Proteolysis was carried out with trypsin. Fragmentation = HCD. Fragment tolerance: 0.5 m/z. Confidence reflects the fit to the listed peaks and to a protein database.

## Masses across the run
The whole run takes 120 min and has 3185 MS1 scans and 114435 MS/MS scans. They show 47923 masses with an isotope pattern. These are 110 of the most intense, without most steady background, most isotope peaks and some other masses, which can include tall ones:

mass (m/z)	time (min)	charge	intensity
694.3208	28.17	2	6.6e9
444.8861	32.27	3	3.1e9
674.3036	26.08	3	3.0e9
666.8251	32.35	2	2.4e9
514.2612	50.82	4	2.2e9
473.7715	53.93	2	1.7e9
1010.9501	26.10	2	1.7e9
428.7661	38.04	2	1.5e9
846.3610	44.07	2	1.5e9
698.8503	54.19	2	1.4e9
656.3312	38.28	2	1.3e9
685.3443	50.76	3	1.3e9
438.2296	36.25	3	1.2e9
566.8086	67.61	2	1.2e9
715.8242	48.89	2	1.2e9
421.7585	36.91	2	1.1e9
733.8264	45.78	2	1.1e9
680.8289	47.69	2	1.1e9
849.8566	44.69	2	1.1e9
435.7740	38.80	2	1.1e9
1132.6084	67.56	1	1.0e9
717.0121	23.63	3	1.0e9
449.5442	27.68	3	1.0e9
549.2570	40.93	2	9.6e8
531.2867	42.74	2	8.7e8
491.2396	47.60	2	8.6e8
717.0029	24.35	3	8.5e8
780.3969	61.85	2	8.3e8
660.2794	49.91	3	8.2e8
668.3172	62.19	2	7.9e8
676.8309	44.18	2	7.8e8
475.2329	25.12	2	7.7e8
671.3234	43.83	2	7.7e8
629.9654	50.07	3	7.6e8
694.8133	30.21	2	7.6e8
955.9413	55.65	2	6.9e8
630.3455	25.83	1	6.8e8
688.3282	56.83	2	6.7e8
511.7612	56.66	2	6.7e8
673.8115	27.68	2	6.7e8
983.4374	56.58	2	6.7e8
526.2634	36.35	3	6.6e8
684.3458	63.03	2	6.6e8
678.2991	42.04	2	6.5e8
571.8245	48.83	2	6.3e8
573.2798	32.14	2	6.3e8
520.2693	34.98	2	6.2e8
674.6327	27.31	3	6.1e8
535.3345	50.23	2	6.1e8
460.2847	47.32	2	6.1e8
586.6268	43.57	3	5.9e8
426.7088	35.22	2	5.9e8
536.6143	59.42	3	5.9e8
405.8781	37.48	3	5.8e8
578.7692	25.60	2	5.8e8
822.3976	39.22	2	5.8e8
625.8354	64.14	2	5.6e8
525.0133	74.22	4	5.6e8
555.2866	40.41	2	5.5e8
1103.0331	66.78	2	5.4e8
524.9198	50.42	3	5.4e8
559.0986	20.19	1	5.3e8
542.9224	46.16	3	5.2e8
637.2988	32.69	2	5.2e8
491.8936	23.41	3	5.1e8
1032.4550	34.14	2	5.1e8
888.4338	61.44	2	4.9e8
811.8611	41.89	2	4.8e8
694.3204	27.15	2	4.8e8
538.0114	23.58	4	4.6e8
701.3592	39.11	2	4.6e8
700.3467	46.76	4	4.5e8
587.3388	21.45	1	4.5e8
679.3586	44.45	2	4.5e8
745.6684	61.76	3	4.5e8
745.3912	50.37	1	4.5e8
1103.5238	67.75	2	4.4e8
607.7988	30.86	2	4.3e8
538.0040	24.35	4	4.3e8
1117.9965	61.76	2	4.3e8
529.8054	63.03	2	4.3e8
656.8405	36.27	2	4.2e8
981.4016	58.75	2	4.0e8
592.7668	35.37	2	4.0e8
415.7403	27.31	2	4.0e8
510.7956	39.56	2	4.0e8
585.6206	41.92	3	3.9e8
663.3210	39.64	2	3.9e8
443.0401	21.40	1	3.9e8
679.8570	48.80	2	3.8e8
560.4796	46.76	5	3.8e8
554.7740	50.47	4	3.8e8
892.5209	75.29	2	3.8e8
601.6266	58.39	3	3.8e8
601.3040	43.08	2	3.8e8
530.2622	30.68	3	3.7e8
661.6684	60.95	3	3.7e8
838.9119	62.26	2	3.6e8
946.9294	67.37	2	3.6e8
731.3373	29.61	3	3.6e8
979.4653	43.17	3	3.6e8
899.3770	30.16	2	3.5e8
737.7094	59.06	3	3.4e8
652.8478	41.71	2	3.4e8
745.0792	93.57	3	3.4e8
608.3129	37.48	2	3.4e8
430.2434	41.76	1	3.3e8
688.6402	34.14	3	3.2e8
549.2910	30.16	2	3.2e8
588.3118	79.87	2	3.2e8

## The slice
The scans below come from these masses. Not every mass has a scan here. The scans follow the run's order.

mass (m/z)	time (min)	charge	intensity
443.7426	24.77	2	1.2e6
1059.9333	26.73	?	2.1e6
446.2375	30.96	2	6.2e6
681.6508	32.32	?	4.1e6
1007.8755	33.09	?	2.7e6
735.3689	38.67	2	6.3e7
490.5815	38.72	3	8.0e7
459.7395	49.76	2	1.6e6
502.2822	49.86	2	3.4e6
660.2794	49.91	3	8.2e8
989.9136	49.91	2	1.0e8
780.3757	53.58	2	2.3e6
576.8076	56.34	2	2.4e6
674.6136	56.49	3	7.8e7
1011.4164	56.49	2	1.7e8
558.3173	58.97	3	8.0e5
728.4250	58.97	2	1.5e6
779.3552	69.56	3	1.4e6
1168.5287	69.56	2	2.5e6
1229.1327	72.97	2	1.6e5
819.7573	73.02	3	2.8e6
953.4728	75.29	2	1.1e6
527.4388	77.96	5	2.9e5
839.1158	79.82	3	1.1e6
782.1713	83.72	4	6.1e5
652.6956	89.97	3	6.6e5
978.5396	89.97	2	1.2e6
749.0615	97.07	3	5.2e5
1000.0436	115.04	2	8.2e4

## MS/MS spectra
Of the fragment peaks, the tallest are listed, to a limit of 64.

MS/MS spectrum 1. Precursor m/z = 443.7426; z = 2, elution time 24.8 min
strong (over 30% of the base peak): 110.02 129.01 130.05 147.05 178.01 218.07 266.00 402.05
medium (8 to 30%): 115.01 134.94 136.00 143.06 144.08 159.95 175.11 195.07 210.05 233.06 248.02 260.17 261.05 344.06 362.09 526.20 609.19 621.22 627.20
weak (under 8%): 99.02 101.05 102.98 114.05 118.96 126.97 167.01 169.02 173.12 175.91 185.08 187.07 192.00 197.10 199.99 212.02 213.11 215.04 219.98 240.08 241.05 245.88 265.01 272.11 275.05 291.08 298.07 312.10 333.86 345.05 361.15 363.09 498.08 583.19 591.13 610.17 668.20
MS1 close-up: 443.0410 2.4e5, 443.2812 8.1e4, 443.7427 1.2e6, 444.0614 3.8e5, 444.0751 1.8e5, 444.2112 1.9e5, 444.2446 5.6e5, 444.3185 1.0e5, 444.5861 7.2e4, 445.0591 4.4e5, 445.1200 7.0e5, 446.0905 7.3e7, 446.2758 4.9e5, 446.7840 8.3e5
Identified fragments:
129.01,y(1)-18
130.05,y(1)-17
136.00,imm. Y
147.05,y(1)
167.01,a(2)
195.07,b(2)
248.02,b(3)-18
260.17,y(2)
266.00,b(3)
361.15,y(3)
526.20,b(5)
609.19,b(6)-18
621.22,y(5)
627.20,b(6)
Putative peptide: HGAPYTLK
Match confidence: confident

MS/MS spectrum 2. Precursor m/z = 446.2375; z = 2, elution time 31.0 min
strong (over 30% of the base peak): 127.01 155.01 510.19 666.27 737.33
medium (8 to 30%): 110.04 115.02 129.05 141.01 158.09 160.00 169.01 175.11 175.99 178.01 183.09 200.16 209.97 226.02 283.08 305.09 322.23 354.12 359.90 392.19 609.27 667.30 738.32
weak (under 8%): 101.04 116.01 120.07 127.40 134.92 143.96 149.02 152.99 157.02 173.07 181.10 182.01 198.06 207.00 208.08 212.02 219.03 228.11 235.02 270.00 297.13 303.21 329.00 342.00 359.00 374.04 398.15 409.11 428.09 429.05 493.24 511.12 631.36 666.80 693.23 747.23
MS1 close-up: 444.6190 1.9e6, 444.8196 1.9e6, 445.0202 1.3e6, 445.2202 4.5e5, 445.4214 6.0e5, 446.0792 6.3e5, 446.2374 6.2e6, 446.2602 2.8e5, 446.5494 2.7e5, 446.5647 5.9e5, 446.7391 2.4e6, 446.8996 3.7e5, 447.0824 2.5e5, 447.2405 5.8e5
Identified fragments:
120.07,imm. F
127.01,a(2)
155.01,b(2)
157.02,y(1)-18
158.09,y(1)-17
175.11,y(1)
198.06,a(3)
226.02,b(3)
283.08,b(4)
305.09,y(2)-17 or y(5)(2+)
322.23,y(2)
354.12,a(5)
392.19,y(3)-17
409.11,y(3)
493.24,y(4)-17
510.19,y(4)
511.12,y(4) 13C
609.27,y(5)
666.27,y(6)
737.33,y(7)
738.32,y(7) 13C
Putative peptide: GPAGVTSFR
Match confidence: confident

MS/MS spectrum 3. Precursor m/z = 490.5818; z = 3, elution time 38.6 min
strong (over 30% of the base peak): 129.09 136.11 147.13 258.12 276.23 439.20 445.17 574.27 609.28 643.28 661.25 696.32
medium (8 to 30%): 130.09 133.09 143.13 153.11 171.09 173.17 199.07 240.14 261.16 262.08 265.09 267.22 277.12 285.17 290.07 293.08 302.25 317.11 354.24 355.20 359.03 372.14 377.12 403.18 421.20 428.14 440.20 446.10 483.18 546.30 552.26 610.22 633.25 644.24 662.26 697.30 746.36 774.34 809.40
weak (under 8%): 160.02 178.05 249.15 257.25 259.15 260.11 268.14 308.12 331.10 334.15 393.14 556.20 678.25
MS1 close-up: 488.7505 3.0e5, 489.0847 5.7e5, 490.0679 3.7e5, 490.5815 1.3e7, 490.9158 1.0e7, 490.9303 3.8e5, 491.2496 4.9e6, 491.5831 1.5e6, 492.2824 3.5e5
Identified fragments:
129.09,y(1)-18
136.11,imm. Y
143.13,b(3)(2+)
147.13,y(1)
257.25,a(3)
258.12,y(2)-18
276.23,y(2)
285.17,b(3)
331.10,b(6)(2+)
421.20,y(3)-18
428.14,b(4)-17
439.20,y(3)
440.20,y(3) 13C
445.17,b(4)
446.10,b(4) 13C
552.26,y(4)
556.20,b(5)-18
574.27,b(5)
609.28,y(5)
610.22,y(5) 13C
643.28,y(11)(2+) or b(6)-18
661.25,b(6)
678.25,y(6)-18
696.32,y(6)
697.30,y(6) 13C
774.34,b(7)
809.40,y(7)
Putative peptide: KGVC(cam)ESISGIYEK
Match confidence: confident

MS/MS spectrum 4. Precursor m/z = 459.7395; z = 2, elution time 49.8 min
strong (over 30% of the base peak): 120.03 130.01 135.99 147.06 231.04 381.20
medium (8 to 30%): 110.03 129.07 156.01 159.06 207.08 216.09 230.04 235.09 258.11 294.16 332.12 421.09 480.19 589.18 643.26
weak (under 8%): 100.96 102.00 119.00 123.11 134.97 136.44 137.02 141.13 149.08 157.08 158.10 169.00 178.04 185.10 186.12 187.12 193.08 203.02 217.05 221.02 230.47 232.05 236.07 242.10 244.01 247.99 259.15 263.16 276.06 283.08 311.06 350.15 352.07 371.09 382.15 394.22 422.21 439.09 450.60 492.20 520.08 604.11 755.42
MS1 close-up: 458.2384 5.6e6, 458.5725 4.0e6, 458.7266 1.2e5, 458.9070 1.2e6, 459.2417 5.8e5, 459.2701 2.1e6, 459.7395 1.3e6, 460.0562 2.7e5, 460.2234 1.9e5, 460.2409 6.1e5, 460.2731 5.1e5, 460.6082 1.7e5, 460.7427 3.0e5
Identified fragments:
100.96,a(1)
120.03,imm. F
129.07,y(1)-18
130.01,y(1)-17
135.99,imm. Y
147.06,y(1)
258.11,b(2)-18
276.06,b(2)
294.16,y(2)
381.20,y(3)
382.15,y(3) 13C
421.09,b(3)-18
439.09,b(3)
480.19,y(4)
643.26,y(5)
Putative peptide: QFYVSFK
Match confidence: confident

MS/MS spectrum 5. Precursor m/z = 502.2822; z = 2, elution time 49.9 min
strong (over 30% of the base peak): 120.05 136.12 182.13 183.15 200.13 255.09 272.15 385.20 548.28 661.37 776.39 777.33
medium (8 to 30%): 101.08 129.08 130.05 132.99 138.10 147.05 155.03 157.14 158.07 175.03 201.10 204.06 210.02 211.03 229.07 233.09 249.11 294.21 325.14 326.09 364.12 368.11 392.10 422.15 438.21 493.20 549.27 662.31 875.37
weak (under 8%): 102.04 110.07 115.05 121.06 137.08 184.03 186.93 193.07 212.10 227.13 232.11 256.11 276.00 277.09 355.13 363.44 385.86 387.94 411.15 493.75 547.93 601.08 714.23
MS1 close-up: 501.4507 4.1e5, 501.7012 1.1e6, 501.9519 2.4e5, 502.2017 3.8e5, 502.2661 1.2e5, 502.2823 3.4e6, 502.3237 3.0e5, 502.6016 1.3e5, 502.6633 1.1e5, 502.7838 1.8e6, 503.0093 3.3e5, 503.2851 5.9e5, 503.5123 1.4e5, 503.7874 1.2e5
Identified fragments:
101.08,a(1)
136.12,imm. Y
157.14,y(1)-18
158.07,y(1)-17
175.03,y(1)
200.13,a(2)
210.02,b(2)-18
211.03,b(2)-17
255.09,y(2)-17
272.15,y(2)
325.14,b(3)-18
326.09,b(3)-17
368.11,y(3)-17
385.20,y(3)
438.21,b(4)-18 or y(7)(2+)
493.20,precursor-18(2+)
548.28,y(4)
549.27,y(4) 13C
661.37,y(5)
662.31,y(5) 13C
776.39,y(6)
777.33,y(6) 13C
875.37,y(7)
Putative peptide: QVDLYLPR
Match confidence: confident

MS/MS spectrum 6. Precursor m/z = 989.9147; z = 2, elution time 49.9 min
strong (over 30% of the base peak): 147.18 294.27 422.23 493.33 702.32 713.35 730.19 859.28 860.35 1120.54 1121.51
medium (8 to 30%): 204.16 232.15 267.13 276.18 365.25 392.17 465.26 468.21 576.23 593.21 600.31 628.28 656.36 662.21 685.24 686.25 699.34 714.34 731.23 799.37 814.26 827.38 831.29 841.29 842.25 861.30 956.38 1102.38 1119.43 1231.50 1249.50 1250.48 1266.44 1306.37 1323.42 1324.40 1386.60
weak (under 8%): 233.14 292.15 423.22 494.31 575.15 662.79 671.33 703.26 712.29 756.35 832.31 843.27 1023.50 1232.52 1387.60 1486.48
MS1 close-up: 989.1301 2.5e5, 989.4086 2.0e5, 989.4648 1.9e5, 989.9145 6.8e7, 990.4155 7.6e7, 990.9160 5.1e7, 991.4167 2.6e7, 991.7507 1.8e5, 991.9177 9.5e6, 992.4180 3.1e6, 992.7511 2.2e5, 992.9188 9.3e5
Identified fragments:
147.18,y(1)
204.16,a(2)
232.15,b(2)
276.18,y(2)-18
294.27,y(2)
365.25,y(3)
392.17,b(3)
422.23,y(4)
423.22,y(4) 13C
493.33,y(5)
494.31,y(5) 13C
575.15,b(5)-18
576.23,b(5)-17
593.21,b(5)
656.36,y(6)
662.21,b(11)(2+)
702.32,a(6)
712.29,b(6)-18
713.35,y(7)
714.34,y(7) 13C
730.19,b(6)
731.23,b(6) 13C
831.29,a(7)
841.29,b(7)-18
842.25,b(7)-17
843.27,b(7)-17 13C
859.28,b(7)
956.38,b(8)
1023.50,y(9)
1102.38,b(9)-17
1119.43,b(9)
1120.54,y(10)
1121.51,y(10) 13C
1231.50,y(11)-18
1249.50,y(11) or b(10)-17
1266.44,b(10)
1323.42,b(11)
1324.40,b(11) 13C
1386.60,y(12)
1387.60,y(12) 13C
1486.48,b(12)
Putative peptide: C(cam)AC(cam)SNHEPYFGYAGAFK
Match confidence: confident

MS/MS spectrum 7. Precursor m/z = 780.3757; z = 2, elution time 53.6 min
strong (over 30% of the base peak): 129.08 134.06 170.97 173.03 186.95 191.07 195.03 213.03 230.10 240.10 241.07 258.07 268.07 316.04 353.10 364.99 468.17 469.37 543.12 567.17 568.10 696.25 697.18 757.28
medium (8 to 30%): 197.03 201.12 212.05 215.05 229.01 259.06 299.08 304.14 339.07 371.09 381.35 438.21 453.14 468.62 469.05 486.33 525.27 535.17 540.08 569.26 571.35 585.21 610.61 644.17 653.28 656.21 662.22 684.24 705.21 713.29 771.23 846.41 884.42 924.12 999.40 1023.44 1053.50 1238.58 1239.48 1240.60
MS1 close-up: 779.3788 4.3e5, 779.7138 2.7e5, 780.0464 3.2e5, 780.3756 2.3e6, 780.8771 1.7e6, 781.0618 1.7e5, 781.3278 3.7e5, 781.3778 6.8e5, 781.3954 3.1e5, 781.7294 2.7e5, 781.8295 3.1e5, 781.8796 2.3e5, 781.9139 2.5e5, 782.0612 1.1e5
Identified fragments:
134.06,y(1)
191.07,y(2)
230.10,a(2)
240.10,b(2)-18
258.07,b(2)
304.14,y(3)
353.10,b(3)-18
371.09,b(3)
468.17,b(4)-18
486.33,b(4)
567.17,b(5)-18
585.21,b(5)
696.25,b(6)-18
697.18,b(6)-18 13C
771.23,precursor-18(2+)
846.41,y(8)
1053.50,b(9)-17
1238.58,b(11)-18
1239.48,b(11)-17
1240.60,b(11)-17 13C
Putative peptide: QELDVEKVEGELGD
Match confidence: confident

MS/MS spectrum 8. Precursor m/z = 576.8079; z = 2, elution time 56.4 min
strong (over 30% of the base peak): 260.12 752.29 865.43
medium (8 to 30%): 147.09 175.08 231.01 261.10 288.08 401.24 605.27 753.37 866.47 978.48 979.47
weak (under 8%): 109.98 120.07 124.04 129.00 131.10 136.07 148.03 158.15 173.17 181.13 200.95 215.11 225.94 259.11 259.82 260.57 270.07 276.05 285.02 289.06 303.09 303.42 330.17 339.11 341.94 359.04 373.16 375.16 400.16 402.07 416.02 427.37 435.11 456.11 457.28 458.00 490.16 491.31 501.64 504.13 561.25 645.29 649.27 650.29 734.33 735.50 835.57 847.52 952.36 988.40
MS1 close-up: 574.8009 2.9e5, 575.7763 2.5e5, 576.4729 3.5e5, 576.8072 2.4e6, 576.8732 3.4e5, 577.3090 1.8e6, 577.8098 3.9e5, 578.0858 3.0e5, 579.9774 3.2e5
Identified fragments:
120.07,imm. F
147.09,a(1)
175.08,y(1) or b(1)
259.11,y(2)-17
260.12,a(2)
270.07,b(2)-18
276.05,y(2)
288.08,b(2)
303.09,y(5)(2+)
373.16,a(3)
375.16,y(3)
401.24,b(3)
402.07,b(3) 13C
504.13,y(4)
605.27,y(5)
649.27,b(5)
734.33,y(6)-18
752.29,y(6)
753.37,y(6) 13C
865.43,y(7)
866.47,y(7) 13C
978.48,y(8) or b(8)
Putative peptide: (carb)-MLLFTEVTR
Match confidence: likely

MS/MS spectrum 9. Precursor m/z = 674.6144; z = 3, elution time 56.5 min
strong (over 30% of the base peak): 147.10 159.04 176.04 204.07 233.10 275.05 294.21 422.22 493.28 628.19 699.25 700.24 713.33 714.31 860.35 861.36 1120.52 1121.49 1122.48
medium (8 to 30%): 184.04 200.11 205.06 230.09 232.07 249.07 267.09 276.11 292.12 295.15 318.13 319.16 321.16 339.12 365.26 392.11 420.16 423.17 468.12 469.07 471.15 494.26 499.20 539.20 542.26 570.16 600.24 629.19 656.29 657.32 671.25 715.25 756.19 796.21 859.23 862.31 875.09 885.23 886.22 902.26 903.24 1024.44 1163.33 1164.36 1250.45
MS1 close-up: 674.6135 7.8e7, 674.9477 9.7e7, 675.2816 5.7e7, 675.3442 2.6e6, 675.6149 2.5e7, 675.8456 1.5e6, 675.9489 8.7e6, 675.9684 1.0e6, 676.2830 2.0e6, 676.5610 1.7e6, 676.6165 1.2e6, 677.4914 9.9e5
Identified fragments: no ion series assigned
Putative peptide: unknown

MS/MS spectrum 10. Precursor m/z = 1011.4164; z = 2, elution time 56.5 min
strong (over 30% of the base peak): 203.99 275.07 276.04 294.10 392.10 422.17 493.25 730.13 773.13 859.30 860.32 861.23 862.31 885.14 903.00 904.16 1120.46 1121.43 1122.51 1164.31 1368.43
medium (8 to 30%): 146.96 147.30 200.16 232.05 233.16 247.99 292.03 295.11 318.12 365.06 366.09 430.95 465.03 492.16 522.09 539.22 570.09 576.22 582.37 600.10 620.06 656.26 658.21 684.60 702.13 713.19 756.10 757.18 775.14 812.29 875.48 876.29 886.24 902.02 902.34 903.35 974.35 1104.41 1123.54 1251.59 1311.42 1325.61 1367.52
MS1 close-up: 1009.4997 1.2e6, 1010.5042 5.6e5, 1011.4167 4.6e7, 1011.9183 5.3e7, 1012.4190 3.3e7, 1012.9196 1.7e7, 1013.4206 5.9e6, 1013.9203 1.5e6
Relative to scan 6, the neutral mass is about 43.00 Da heavier. Shared peaks include scan 6's y(1), y(2), y(3), y(4), y(5), y(6), y(7) and y(10). Shifted by that mass: scan 6's b(2) to 275.07, b(6) to 773.13, b(7) to 902.34.
Identified fragments:
146.96,y(1)
203.99,b(1)
275.07,b(2)
294.10,y(2)
365.06,y(3)
422.17,y(4)
430.95,y(8)(2+)
493.25,y(5)
522.09,b(4)
656.26,y(6)
713.19,y(7)
756.10,b(6)-17
773.13,b(6)
860.32,y(8)
861.23,y(8) 13C
885.14,b(7)-17
886.24,b(7)-17 13C
902.34,b(7)
1120.46,y(10)
1121.43,y(10) 13C
Putative peptide: (carb)-C(cam)AC(cam)SNHEPYFGYAGAFK
Match confidence: likely

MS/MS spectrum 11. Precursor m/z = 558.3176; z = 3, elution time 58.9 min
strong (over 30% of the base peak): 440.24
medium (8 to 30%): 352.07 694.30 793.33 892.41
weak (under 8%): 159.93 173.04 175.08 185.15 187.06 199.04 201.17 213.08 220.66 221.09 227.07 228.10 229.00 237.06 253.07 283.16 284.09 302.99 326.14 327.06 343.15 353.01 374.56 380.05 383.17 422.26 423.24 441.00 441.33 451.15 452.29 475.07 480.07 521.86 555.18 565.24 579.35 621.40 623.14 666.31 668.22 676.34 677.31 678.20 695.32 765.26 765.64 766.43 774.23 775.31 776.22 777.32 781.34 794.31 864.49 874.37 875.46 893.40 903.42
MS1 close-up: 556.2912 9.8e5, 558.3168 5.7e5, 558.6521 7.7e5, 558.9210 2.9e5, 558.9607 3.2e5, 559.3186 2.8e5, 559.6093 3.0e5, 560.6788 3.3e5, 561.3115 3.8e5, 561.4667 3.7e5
Identified fragments:
175.08,y(1)
187.06,a(2)
343.15,y(3)
352.07,b(3)
353.01,b(3) 13C
440.24,y(4)
451.15,b(4)
555.18,y(5)
565.24,b(5)
668.22,y(6)
694.30,b(6)
695.32,b(6) 13C
781.34,y(7)
793.33,b(7)
794.31,b(7) 13C
874.37,b(8)-18
892.41,b(8)
893.40,b(8) 13C
Putative peptide: TIHVNEVVLLDPPAR
Match confidence: confident

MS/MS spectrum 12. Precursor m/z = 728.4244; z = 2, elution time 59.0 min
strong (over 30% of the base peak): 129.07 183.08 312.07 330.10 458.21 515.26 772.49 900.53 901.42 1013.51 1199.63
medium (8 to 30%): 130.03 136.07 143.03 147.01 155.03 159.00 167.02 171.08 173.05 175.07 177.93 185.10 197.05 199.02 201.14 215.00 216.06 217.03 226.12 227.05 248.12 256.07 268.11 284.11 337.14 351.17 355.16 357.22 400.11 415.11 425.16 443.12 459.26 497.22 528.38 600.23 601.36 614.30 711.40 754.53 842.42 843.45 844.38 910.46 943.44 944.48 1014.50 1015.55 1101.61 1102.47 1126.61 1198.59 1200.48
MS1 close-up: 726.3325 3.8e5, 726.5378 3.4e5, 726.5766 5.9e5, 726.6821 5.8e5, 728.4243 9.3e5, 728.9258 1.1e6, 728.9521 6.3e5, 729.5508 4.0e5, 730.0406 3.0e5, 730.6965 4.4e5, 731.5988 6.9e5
Identified fragments:
129.07,y(1)-18
147.01,y(1)
173.05,a(2)
183.08,b(2)-18
201.14,b(2)
248.12,y(2)
312.07,b(3)-18
330.10,b(3)
415.11,a(4)
425.16,b(4)-18
443.12,b(4)
458.21,y(4)
459.26,y(4) 13C
497.22,y(5)-18
515.26,y(5)
614.30,y(6)
772.49,y(8)
842.42,b(9)
843.45,y(9)
844.38,y(9) 13C
900.53,y(10)
901.42,y(10) 13C
1013.51,y(11)
1014.50,y(11) 13C
1126.61,y(12)
Putative peptide: ISEILGAGTVGPLTK
Match confidence: confident

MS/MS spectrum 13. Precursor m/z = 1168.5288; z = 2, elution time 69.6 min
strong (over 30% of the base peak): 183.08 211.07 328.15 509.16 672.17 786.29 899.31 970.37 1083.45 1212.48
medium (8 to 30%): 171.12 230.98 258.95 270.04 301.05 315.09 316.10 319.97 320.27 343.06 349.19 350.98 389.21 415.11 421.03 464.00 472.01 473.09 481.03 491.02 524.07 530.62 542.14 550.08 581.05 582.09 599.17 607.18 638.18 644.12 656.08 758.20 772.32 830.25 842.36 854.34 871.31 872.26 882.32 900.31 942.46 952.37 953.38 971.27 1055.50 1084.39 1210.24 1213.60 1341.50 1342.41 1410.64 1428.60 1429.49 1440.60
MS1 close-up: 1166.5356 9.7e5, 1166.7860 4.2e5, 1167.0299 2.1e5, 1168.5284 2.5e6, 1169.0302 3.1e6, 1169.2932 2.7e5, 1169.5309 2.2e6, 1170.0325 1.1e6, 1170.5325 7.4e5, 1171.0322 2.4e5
Identified fragments:
230.98,y(2)
301.05,b(4)
328.15,y(3)
509.16,b(6)
644.12,a(7)
672.17,b(7)
758.20,a(8)
786.29,b(8)
871.31,a(9)
882.32,b(9)-17
899.31,b(9)
900.31,b(9) 13C
942.46,a(10)
952.37,b(10)-18
953.38,b(10)-17
970.37,b(10)
971.27,b(10) 13C
1055.50,a(11)
1083.45,b(11)
1084.39,b(11) 13C
1212.48,b(12)
1213.60,b(12) 13C
1341.50,b(13)
1342.41,b(13) 13C
1410.64,b(14)-18
1428.60,b(14)
1429.49,b(14) 13C
Putative peptide: GGEGAHYNLAIEESC(cam)TFGDPIV
Match confidence: confident

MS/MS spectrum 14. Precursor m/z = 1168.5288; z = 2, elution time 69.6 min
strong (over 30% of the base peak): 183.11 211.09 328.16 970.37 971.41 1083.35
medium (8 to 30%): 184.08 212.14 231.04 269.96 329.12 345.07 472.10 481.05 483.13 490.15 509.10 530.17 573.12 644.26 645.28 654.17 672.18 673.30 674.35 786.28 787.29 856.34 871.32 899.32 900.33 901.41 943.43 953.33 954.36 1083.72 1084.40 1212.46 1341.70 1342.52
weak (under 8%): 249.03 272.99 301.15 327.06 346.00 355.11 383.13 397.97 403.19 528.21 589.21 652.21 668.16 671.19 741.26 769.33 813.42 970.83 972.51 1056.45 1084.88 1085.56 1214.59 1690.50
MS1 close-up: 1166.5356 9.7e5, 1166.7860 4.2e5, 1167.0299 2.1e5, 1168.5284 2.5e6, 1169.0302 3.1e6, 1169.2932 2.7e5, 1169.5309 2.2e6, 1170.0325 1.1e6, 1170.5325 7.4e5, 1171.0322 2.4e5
The same precursor as scan 13 and at about the same time. Recurring here: that scan's b(7), b(8), b(9), b(10), b(11), b(12), y(2) and y(3).
Identified fragments:
231.04,y(2)
272.99,a(4)
301.15,b(4)
328.16,y(3)
355.11,b(5)-17
481.05,a(6)
483.13,y(5)-17
509.10,b(6)
644.26,a(7)
654.17,b(7)-18
671.19,b(13)(2+)
672.18,b(7)
673.30,b(7) 13C
769.33,b(8)-17
786.28,b(8)
787.29,b(8) 13C
871.32,a(9)
899.32,b(9)
953.33,b(10)-17
970.37,b(10)
1083.35,b(11)
1212.46,b(12)
Putative peptide: GGEGAHYNLAIEESC(cam)TFGDPIV
Match confidence: confident

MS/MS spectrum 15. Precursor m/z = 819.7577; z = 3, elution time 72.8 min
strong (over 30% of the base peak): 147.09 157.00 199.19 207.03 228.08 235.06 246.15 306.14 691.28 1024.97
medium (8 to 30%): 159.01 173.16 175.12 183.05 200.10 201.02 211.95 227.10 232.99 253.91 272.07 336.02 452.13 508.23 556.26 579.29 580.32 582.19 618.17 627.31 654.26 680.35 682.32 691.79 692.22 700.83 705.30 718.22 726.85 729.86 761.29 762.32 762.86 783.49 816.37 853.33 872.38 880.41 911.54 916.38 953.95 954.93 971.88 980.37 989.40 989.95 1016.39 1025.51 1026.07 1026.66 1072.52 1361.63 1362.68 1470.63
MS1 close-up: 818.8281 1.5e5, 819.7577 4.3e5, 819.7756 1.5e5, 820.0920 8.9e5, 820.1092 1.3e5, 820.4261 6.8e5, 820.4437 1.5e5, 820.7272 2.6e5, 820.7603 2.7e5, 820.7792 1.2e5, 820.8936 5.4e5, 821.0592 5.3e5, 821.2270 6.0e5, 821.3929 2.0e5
Identified fragments:
147.09,y(1)
157.00,b(2)-18
159.01,imm. W
173.16,y(3)(2+)
175.12,b(2)
228.08,y(2)-18 or b(3)-18
246.15,y(2) or b(3)
508.23,y(4)
579.29,y(5)
680.35,y(6)
816.37,y(14)(2+)
880.41,y(15)(2+) or b(16)-18(2+)
953.95,y(16)(2+)
989.40,y(17)(2+)
1024.97,y(18)(2+)
1361.63,y(12)
1362.68,y(12) 13C
Putative peptide: SSAYAAFQNRPPSTWLTAYVVK
Match confidence: confident

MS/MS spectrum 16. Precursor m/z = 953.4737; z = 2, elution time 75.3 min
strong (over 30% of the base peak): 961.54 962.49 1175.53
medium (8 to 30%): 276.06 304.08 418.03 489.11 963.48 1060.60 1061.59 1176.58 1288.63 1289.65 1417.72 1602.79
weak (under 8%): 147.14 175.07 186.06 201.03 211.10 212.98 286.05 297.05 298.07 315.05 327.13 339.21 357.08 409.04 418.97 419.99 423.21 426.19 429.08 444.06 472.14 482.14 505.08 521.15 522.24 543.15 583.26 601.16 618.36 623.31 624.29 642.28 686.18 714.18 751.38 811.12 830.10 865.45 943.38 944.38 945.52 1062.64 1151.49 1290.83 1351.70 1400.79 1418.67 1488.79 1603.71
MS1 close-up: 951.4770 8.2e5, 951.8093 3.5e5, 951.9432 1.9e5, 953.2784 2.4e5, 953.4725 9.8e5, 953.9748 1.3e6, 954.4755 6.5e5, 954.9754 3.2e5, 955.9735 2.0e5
Identified fragments:
147.14,a(1)
276.06,a(2) or y(2)
286.05,b(2)-18
304.08,b(2)
418.03,b(3)
418.97,b(3) 13C
423.21,y(3)
472.14,b(4)-17
489.11,b(4)
601.16,b(5)-17
623.31,y(5)
624.29,y(5) 13C
714.18,b(6)-17
751.38,y(6)
961.54,y(8)
962.49,y(8) 13C
1060.60,y(9)
1061.59,y(9) 13C
1175.53,y(10)
1176.58,y(10) 13C
1288.63,y(11)
1289.65,y(11) 13C
1400.79,y(12)-17
1417.72,y(12)
1418.67,y(12) 13C
1488.79,y(13)
1602.79,y(14)
1603.71,y(14) 13C
Putative peptide: (carb)-MENAELDVPIQSIFTR
Match confidence: likely

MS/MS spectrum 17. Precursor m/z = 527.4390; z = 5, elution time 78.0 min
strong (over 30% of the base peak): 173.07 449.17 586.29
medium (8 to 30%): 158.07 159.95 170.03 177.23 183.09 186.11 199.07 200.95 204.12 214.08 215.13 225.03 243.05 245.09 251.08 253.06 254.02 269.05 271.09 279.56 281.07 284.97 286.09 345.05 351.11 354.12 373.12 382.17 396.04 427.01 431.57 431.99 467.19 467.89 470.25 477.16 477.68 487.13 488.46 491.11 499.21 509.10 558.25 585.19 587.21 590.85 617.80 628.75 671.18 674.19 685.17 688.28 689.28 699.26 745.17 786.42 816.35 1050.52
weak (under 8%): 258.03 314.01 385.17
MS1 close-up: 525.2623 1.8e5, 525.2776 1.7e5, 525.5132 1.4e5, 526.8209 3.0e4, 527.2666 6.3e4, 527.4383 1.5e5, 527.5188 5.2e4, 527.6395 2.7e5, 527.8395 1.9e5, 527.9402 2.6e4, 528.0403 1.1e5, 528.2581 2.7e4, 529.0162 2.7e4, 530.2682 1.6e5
Identified fragments: no ion series assigned
Putative peptide: no reliable match

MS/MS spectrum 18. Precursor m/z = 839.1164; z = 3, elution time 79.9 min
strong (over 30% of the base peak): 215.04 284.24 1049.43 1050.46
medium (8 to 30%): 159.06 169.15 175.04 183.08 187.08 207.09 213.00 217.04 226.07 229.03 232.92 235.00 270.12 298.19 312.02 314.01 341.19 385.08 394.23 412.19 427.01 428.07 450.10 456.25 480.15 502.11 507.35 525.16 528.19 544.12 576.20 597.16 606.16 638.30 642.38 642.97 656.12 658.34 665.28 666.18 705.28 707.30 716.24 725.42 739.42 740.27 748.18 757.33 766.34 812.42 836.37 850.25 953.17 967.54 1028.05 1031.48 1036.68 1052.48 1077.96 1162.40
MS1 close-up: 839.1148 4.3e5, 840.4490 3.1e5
Identified fragments:
187.08,a(2)
215.04,b(2)
394.23,y(3)
507.35,y(4)
525.16,y(10)(2+)
528.19,b(5)
576.20,y(5)-18
638.30,b(6)-18
665.28,y(6)
757.33,b(7)
766.34,y(7)
836.37,b(8)-18
967.54,b(9)
1049.43,y(10)
1050.46,y(10) 13C
1052.48,b(21)-18(2+)
1162.40,y(11)
Putative peptide: DVVLTQTPLSLSVIPGETASISC(cam)K
Match confidence: confident

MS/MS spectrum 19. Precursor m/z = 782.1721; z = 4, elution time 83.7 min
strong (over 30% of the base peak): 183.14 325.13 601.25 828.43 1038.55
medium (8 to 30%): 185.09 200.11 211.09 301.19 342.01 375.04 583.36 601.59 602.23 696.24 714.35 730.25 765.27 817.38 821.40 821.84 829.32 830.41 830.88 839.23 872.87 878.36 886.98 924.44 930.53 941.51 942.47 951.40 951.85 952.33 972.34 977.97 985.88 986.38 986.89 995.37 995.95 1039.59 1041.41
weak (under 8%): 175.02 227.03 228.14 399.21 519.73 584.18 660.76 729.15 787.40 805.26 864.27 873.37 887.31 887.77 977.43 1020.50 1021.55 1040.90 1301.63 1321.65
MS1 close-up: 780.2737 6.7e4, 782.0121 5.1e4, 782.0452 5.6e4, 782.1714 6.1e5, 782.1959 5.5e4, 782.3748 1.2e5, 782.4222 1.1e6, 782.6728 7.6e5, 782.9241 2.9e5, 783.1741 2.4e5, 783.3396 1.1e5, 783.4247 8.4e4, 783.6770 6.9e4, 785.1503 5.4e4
Identified fragments:
175.02,y(1)
301.19,y(5)(2+)
519.73,y(9)(2+)
583.36,b(5)
584.18,b(5) 13C
601.25,y(5)
714.35,y(6)
787.40,b(13)(2+)
817.38,b(7)
821.40,b(14)-18(2+)
828.43,y(7)
829.32,y(7) 13C
830.88,b(14)(2+)
886.98,b(15)(2+)
924.44,y(8)-17 or y(24)(3+)
930.53,b(8)
941.51,y(8)
942.47,y(8) 13C
951.40,b(16)(2+) or y(17)-18(2+)
995.37,b(17)(2+)
1020.50,y(9)-18
1021.55,y(9)-17
1038.55,y(9)
1039.59,y(9) 13C
1321.65,b(11)
Putative peptide: KLNNLSFLYLDHNSLESVPLNLPESLR
Match confidence: confident

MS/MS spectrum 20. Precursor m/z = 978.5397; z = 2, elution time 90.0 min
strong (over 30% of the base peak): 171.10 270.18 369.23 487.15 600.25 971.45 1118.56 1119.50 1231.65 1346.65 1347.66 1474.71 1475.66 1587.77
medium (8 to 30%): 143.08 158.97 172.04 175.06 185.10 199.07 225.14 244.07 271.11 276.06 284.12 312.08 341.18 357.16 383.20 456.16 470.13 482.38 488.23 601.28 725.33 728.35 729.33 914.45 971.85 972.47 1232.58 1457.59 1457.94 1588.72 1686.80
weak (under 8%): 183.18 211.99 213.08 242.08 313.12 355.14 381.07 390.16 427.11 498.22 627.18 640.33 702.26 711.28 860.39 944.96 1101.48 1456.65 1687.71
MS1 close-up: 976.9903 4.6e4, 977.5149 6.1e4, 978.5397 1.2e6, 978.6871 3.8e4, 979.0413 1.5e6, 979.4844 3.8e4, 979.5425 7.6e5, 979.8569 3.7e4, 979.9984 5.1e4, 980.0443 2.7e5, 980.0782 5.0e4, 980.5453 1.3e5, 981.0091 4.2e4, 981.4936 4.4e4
Identified fragments:
143.08,a(2)
158.97,imm. W
171.10,b(2)
175.06,y(1)
242.08,a(3)
270.18,b(3)
276.06,y(2)
341.18,a(4)
369.23,b(4)
390.16,y(3)
470.13,y(4)-17
482.38,b(5)
487.15,y(4)
488.23,y(4) 13C
600.25,y(5)
601.28,y(5) 13C
711.28,y(6)-17
725.33,b(7)
728.35,y(6)
729.33,y(6) 13C
914.45,y(7)
971.45,y(8)
1101.48,y(9)-17
1118.56,y(9)
1119.50,y(9) 13C
1231.65,y(10)
1232.58,y(10) 13C
1346.65,y(11)
1347.66,y(11) 13C
1456.65,y(12)-18
1457.59,y(12)-17
1474.71,y(12)
1475.66,y(12) 13C
1587.77,y(13)
1588.72,y(13) 13C
1686.80,y(14)
1687.71,y(14) 13C
Putative peptide: AVVVIQDIFGWQLPNTR
Match confidence: confident

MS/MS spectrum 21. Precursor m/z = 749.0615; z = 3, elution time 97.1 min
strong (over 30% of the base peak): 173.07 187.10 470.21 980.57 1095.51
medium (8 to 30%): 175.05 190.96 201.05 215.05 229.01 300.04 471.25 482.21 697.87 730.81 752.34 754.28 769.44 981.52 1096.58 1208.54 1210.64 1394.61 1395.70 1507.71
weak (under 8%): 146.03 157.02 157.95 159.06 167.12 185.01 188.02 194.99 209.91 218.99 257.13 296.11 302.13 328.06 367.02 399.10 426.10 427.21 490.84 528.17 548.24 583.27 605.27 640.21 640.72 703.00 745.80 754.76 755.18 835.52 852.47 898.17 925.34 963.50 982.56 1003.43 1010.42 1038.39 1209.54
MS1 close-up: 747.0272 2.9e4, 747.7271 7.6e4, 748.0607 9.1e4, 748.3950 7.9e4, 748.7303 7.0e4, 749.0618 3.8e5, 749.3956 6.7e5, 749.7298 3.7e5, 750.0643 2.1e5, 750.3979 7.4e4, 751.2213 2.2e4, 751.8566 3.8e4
Identified fragments:
157.02,y(1)-18
157.95,y(1)-17
175.05,y(1)
218.99,y(3)(2+)
399.10,b(4)
426.10,y(7)(2+)
470.21,a(5)
697.87,b(13)(2+)
754.28,b(14)(2+)
769.44,y(13)(2+)
1095.51,y(9)
1096.58,y(9) 13C
1208.54,y(10)
1209.54,y(10) 13C
1394.61,b(13)
1395.70,b(13) 13C
1507.71,b(14)
Putative peptide: GLLDVLPKNSLEDLTAEDFR
Match confidence: likely
Next best: WLLGTRMHRLESFDLASGR (unlikely)

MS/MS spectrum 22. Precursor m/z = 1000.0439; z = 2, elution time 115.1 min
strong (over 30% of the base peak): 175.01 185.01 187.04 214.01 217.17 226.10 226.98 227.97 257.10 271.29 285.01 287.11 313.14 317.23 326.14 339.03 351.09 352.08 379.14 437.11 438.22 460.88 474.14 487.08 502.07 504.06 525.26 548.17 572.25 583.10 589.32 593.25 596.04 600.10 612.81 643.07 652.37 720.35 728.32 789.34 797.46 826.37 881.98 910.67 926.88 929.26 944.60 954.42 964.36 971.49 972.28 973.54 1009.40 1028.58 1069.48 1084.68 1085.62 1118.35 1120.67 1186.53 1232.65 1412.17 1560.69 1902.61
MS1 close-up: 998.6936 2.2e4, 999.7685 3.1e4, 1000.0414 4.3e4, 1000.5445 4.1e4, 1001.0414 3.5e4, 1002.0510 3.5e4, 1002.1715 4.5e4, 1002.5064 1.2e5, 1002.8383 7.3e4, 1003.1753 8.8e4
Compared with scan 20, this peptide measures about 43.01 Da heavier. The peaks in common include that scan's y(1), y(4), y(6), y(8) and y(9). Moved by the same mass: scan 20's b(2) to 214.01, b(3) to 313.14, b(5) to 525.26.
Identified fragments:
175.01,y(1)
214.01,b(2)
285.01,a(3)
313.14,b(3)
487.08,y(4)
525.26,b(5)
728.32,y(6)
971.49,y(8)
1028.58,b(9)
1085.62,b(10)
1118.35,y(9)
Putative peptide: (carb)-AVVVIQDIFGWQLPNTR
Match confidence: probable

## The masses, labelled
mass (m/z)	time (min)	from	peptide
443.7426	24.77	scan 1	HGAPYTLK
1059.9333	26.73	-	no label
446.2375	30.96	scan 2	GPAGVTSFR
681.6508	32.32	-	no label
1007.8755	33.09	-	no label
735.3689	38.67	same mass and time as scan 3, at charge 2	KGVC(cam)ESISGIYEK
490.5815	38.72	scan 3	KGVC(cam)ESISGIYEK
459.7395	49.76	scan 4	QFYVSFK
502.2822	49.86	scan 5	QVDLYLPR
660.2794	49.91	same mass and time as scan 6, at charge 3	C(cam)AC(cam)SNHEPYFGYAGAFK
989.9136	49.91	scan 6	C(cam)AC(cam)SNHEPYFGYAGAFK
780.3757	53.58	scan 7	QELDVEKVEGELGD
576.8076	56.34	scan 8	(carb)-MLLFTEVTR (uncertain)
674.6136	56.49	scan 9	no label
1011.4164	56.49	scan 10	(carb)-C(cam)AC(cam)SNHEPYFGYAGAFK (uncertain)
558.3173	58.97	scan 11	TIHVNEVVLLDPPAR
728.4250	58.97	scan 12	ISEILGAGTVGPLTK
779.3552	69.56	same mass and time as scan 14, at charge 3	GGEGAHYNLAIEESC(cam)TFGDPIV
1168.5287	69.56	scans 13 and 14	GGEGAHYNLAIEESC(cam)TFGDPIV
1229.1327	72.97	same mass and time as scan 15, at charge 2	SSAYAAFQNRPPSTWLTAYVVK
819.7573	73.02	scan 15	SSAYAAFQNRPPSTWLTAYVVK
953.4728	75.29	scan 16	(carb)-MENAELDVPIQSIFTR (uncertain)
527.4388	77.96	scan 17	no label
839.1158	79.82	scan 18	DVVLTQTPLSLSVIPGETASISC(cam)K
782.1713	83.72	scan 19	KLNNLSFLYLDHNSLESVPLNLPESLR
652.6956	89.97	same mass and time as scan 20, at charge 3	AVVVIQDIFGWQLPNTR
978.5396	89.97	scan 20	AVVVIQDIFGWQLPNTR
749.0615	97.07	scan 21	GLLDVLPKNSLEDLTAEDFR (uncertain)
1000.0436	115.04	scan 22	(carb)-AVVVIQDIFGWQLPNTR